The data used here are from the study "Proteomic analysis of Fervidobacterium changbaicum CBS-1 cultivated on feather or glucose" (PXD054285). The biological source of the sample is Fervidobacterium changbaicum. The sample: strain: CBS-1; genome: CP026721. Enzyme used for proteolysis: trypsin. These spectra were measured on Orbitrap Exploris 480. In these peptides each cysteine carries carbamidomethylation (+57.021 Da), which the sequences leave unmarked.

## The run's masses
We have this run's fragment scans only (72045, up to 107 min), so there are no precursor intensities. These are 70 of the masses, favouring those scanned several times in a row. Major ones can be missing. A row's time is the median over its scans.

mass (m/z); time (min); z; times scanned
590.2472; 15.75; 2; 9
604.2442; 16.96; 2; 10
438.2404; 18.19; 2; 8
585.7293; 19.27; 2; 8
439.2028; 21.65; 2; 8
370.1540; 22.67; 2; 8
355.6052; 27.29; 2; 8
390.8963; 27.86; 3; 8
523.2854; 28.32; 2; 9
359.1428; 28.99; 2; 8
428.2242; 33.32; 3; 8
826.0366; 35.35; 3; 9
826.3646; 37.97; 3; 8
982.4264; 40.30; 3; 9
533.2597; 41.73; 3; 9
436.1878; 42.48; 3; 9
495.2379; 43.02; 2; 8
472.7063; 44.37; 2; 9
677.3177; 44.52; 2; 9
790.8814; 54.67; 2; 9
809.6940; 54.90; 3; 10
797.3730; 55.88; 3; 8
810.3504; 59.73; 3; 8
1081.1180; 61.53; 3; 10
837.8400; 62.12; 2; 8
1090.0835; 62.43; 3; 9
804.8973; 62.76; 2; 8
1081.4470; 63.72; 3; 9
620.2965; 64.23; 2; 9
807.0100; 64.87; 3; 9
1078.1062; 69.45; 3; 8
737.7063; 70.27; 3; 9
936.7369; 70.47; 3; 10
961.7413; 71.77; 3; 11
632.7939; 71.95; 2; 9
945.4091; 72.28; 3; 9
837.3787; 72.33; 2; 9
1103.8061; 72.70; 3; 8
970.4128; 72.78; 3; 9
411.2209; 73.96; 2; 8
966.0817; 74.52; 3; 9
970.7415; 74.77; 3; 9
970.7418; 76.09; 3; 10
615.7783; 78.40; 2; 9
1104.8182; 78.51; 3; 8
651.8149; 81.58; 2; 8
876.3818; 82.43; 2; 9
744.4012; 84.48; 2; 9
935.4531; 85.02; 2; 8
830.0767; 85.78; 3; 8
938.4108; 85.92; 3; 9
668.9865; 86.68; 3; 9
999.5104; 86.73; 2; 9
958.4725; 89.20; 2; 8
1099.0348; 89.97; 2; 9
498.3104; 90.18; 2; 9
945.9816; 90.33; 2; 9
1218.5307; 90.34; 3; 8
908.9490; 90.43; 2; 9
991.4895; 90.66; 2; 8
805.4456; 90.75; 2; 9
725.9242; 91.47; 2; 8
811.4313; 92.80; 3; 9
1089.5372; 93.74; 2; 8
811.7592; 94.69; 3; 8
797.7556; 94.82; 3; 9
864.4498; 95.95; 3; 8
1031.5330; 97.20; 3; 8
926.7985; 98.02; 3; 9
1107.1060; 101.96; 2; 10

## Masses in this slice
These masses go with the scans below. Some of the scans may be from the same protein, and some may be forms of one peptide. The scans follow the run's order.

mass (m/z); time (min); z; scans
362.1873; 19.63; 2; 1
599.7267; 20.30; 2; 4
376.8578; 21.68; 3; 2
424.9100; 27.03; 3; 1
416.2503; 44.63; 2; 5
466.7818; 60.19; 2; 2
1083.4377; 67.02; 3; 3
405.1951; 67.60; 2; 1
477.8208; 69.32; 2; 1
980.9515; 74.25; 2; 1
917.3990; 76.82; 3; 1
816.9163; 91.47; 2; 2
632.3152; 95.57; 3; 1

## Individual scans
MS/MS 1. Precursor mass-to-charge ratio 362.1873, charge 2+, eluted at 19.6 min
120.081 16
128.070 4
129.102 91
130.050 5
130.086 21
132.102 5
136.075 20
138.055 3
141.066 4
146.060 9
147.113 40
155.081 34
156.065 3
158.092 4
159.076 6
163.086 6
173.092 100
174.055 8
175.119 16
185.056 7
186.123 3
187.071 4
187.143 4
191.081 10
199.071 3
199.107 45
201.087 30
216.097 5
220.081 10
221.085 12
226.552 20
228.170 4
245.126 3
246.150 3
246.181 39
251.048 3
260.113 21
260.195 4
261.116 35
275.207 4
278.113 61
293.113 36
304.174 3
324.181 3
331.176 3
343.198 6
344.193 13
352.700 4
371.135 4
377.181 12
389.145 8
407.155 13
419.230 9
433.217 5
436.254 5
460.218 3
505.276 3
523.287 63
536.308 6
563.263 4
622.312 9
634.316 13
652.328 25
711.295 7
Top candidate: unassigned

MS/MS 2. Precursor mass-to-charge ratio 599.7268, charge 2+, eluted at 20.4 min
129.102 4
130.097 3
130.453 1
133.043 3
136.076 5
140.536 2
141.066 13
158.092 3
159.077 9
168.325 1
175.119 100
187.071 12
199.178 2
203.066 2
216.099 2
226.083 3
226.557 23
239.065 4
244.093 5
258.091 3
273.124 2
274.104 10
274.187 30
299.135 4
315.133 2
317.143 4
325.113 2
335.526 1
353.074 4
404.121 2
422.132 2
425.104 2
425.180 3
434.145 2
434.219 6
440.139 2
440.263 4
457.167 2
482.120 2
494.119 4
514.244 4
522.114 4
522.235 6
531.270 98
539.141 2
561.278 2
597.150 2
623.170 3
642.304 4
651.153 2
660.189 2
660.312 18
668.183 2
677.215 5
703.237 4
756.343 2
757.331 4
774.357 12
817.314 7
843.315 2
Top candidate: no peptide assigned

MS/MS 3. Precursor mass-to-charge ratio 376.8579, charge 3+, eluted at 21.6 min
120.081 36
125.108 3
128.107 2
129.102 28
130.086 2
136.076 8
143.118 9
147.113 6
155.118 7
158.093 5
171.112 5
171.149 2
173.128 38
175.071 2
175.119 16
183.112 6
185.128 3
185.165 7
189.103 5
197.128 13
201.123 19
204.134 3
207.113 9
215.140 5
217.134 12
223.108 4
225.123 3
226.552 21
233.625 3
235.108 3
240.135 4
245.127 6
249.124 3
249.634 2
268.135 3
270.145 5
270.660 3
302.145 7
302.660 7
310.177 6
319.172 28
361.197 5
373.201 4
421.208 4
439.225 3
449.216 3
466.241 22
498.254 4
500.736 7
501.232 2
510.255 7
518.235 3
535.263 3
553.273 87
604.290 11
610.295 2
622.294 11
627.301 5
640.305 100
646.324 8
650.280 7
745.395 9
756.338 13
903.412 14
Top candidate: none found

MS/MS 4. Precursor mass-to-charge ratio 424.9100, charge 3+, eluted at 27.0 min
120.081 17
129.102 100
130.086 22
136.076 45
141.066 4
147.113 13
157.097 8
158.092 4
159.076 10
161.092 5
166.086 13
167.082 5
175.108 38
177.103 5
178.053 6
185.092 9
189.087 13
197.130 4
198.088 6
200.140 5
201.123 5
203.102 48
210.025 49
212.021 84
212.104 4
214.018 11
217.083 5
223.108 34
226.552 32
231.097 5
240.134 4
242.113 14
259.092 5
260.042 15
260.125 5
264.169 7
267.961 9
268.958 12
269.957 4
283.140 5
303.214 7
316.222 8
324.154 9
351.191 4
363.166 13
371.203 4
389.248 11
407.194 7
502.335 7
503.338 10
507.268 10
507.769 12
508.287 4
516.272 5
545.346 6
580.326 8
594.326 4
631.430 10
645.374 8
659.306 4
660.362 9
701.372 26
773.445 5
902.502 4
Top candidate: LKEELDELKR (confidence 90%)
Protein: Transcription elongation factor GreA (greA, A0ABX5QRV6)
Ions assigned: 303.21 = y2, 545.35 = y4, 660.36 = y5, 773.45 = y6, 902.50 = y7, 516.27 = y8++, 580.33 = y9++, 158.09 = y1-NH3, 200.14 = y3-NH3++, 264.17 = y4-H2O++, 507.27 = y8-H2O++, 507.77 = y8-H2O++ isotope

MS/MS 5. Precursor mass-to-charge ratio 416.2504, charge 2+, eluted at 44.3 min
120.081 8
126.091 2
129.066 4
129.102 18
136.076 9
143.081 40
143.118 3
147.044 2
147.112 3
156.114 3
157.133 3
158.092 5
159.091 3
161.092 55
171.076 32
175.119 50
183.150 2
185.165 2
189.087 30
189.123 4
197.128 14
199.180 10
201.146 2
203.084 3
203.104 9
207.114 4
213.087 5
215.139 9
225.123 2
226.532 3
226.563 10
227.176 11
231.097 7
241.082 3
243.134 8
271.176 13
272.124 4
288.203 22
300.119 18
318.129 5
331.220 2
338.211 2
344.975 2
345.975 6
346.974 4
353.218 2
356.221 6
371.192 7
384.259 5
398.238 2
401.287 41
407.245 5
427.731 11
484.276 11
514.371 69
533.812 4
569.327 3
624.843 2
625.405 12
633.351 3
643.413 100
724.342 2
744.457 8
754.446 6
Top candidate: ELTSLIR (confidence 85%)
Ions assigned: 175.12 = y1, 288.20 = y2, 401.29 = y3, 243.13 = b2, 158.09 = y1-NH3, 271.18 = y2-NH3, 384.26 = y3-NH3, 225.12 = b2-H2O, 215.14 = a2, 407.25 = parent-H2O++

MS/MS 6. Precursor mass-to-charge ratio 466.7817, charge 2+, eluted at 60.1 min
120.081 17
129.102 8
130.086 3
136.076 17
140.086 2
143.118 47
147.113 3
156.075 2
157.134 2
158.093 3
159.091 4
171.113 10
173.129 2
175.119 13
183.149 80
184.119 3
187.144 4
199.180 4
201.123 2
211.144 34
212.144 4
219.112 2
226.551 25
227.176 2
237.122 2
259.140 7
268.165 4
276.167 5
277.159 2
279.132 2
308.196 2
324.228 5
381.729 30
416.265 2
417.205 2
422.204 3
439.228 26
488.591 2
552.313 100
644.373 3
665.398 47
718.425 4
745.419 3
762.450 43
Top candidate: GLPIIYTR (confidence 99%)
Protein: Cysteine hydrolase (CBS1_01440, A0ABX5QQA4)
Ions assigned: 175.12 = y1, 276.17 = y2, 439.23 = y3, 552.31 = y4, 665.40 = y5, 762.45 = y6, 381.73 = y6++, 171.11 = b2, 268.17 = b3, 158.09 = y1-NH3, 259.14 = y2-NH3, 422.20 = y3-NH3, 745.42 = y6-NH3, 143.12 = a2, 183.15 = LP-CO internal, 199.18 = II-CO internal, 211.14 = LP internal, 227.18 = II internal, 324.23 = LPI internal, 136.08 = Imm-Y

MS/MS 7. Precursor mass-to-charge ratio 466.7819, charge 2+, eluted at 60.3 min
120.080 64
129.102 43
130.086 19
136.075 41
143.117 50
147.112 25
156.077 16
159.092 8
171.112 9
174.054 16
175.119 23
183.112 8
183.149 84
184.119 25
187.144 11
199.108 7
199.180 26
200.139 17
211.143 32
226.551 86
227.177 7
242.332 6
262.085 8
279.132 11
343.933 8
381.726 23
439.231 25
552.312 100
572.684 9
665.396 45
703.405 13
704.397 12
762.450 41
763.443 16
Same precursor as scan 6 and at about the same time. The peaks in common include that scan's b2, y1, y3, y4, y5, y6 and y6++.
Top candidate: GLPIIYTR (confidence 98%)
Protein: Cysteine hydrolase (CBS1_01440, A0ABX5QQA4)
Ions assigned: 175.12 = y1, 439.23 = y3, 552.31 = y4, 665.40 = y5, 762.45 = y6, 381.73 = y6++, 171.11 = b2, 143.12 = a2, 136.08 = Imm-Y

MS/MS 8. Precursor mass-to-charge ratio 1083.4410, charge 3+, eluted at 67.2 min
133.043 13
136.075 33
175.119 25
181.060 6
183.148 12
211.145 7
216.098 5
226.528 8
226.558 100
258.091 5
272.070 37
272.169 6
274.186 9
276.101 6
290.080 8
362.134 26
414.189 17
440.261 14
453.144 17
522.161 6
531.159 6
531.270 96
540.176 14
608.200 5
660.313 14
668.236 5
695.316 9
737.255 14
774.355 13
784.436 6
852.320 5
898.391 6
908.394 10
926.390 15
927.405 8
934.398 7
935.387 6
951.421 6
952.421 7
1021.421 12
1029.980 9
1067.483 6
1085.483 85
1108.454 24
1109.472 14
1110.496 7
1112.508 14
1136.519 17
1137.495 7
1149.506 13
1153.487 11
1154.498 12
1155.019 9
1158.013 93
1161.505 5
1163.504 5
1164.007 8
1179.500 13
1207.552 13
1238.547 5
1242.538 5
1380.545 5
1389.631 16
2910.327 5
Top candidate: no peptide assigned

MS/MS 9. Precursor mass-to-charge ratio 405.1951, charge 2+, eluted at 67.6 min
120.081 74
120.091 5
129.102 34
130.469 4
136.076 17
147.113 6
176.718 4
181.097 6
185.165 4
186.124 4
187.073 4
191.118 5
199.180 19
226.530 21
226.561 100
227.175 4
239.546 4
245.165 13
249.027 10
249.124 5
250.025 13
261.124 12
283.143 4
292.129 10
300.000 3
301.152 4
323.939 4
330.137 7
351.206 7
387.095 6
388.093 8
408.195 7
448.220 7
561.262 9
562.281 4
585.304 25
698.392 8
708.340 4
Top candidate: no confident match

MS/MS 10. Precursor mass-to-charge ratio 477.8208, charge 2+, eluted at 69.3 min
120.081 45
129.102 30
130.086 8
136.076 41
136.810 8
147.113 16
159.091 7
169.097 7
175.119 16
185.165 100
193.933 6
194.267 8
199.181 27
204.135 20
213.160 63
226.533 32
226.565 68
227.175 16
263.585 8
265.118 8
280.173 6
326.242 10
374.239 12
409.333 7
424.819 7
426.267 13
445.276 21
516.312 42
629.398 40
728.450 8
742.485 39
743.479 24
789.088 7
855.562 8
Top candidate: VLILAAGLGK (confidence 99%)
Protein: Bifunctional protein GlmU (glmU, A0ABX5QQ51)
Ions assigned: 147.11 = y1, 204.14 = y2, 374.24 = y4, 445.28 = y5, 516.31 = y6, 629.40 = y7, 742.49 = y8, 855.56 = y9, 213.16 = b2, 326.24 = b3, 129.10 = y1-H2O, 130.09 = y1-NH3, 185.17 = a2, 199.18 = LI-CO internal, 227.18 = LI internal

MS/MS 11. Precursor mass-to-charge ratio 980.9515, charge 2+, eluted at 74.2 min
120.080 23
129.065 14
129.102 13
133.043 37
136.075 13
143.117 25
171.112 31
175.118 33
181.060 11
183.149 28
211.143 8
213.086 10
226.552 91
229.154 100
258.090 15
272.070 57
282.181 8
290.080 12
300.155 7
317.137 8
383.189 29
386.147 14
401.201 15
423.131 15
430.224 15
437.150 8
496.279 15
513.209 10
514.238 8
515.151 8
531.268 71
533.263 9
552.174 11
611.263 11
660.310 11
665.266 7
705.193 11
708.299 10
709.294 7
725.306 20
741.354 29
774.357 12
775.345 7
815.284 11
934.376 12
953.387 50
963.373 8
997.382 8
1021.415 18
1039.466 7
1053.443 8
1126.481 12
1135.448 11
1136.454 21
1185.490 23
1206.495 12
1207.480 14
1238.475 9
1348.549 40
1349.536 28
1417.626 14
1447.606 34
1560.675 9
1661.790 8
Top candidate: GIETIVYSNCVNSFDKD (confidence 99%)
Protein: Cysteine hydrolase (CBS1_01440, A0ABX5QQA4)
Ions assigned: 611.26 = y5, 725.31 = y6, 1185.49 = y10, 1348.55 = y11, 1447.61 = y12, 1560.68 = y13, 171.11 = b2, 300.16 = b3, 401.20 = b4, 383.19 = b4-H2O, 496.28 = b5-H2O, 143.12 = a2, 120.08 = Imm-F, 133.04 = Imm-C(cam), 136.08 = Imm-Y

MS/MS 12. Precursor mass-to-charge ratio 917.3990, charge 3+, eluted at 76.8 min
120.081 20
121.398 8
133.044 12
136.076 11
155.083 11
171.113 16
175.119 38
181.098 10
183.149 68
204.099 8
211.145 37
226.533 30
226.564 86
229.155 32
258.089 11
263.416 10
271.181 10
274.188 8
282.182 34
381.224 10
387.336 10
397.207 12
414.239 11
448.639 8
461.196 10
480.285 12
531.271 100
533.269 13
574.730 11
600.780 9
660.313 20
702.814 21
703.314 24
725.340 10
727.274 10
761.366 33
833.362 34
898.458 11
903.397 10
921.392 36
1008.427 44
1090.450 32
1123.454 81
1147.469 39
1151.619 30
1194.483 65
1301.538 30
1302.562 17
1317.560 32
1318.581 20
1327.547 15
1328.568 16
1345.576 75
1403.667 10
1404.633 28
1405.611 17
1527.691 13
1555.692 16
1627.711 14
Top candidate: unknown

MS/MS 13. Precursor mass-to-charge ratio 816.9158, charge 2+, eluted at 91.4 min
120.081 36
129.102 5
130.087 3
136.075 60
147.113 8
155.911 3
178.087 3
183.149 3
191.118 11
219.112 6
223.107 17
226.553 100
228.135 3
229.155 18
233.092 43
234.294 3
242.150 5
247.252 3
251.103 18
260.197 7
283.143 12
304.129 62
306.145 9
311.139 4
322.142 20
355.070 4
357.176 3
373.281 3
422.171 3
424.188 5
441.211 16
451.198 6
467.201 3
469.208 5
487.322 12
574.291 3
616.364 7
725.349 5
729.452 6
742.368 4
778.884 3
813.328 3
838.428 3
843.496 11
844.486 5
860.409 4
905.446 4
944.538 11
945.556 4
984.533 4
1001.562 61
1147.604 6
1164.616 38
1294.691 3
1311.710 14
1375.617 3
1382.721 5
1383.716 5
Top candidate: YSAFYGTNLENLLK (confidence 99%)
Protein: Cysteine hydrolase (CBS1_01440, A0ABX5QQA4)
Ions assigned: 147.11 = y1, 260.20 = y2, 373.28 = y3, 487.32 = y4, 616.36 = y5, 729.45 = y6, 843.50 = y7, 944.54 = y8, 1001.56 = y9, 1164.62 = y10, 1311.71 = y11, 1382.72 = y12, 251.10 = b2, 322.14 = b3, 469.21 = b4, 129.10 = y1-H2O, 130.09 = y1-NH3, 984.53 = y9-NH3, 1147.60 = y10-NH3, 233.09 = b2-H2O, 304.13 = b3-H2O, 451.20 = b4-H2O, 223.11 = a2, 441.21 = a4, 191.12 = AF-CO internal, 219.11 = AF internal, 228.14 = NL internal, 283.14 = FY-CO internal, 306.15 = SAF internal, 311.14 = FY internal, 357.18 = NLE internal, 120.08 = Imm-F, 136.08 = Imm-Y, 1383.72 = y12 isotope

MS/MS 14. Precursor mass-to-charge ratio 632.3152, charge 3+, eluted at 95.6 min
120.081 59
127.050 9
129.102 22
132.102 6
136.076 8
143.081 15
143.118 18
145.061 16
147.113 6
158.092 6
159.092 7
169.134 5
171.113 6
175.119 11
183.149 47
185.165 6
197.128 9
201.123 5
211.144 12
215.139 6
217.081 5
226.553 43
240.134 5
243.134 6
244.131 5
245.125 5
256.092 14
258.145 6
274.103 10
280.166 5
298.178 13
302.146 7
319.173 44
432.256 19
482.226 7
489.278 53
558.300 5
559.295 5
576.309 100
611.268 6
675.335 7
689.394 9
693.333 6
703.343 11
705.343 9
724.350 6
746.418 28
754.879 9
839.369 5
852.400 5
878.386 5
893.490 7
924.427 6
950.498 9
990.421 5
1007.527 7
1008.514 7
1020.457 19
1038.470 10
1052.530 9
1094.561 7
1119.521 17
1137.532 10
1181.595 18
Top candidate: GSEIVDELKEALEGYDK (confidence 90%)
Protein: Cysteine hydrolase (CBS1_01440, A0ABX5QQA4)
Ions assigned: 147.11 = y1, 482.23 = y4, 611.27 = y5, 724.35 = y6, 924.43 = y8, 1052.53 = y9, 705.34 = y12++, 754.88 = y13++, 145.06 = b2, 274.10 = b3, 129.10 = y1-H2O, 244.13 = y2-H2O, 127.05 = b2-H2O, 256.09 = b3-H2O, 136.08 = Imm-Y

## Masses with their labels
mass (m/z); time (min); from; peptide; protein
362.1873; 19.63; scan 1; no label; -
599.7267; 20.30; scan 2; no label; -
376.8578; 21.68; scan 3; no label; -
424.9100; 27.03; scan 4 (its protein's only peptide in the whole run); LKEELDELKR; greA (rests on one peptide)
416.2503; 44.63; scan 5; ELTSLIR; -
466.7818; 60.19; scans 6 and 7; GLPIIYTR; Cysteine hydrolase (A0ABX5QQA4)
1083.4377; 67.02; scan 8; no label; -
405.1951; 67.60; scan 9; no label; -
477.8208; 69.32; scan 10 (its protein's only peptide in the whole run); VLILAAGLGK; glmU (rests on one peptide)
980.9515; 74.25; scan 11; GIETIVYSNCVNSFDKD; Cysteine hydrolase (A0ABX5QQA4)
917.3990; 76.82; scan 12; no label; -
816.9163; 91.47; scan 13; YSAFYGTNLENLLK; Cysteine hydrolase (A0ABX5QQA4)
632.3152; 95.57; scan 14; GSEIVDELKEALEGYDK; Cysteine hydrolase (A0ABX5QQA4)

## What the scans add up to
- Scans 6, 7, 11, 13 and 14: 4 peptides of Cysteine hydrolase (CBS1_01440, A0ABX5QQA4). These scans cover residues 43-50, 73-89, 98-111 and 140-156 of its 174 residues.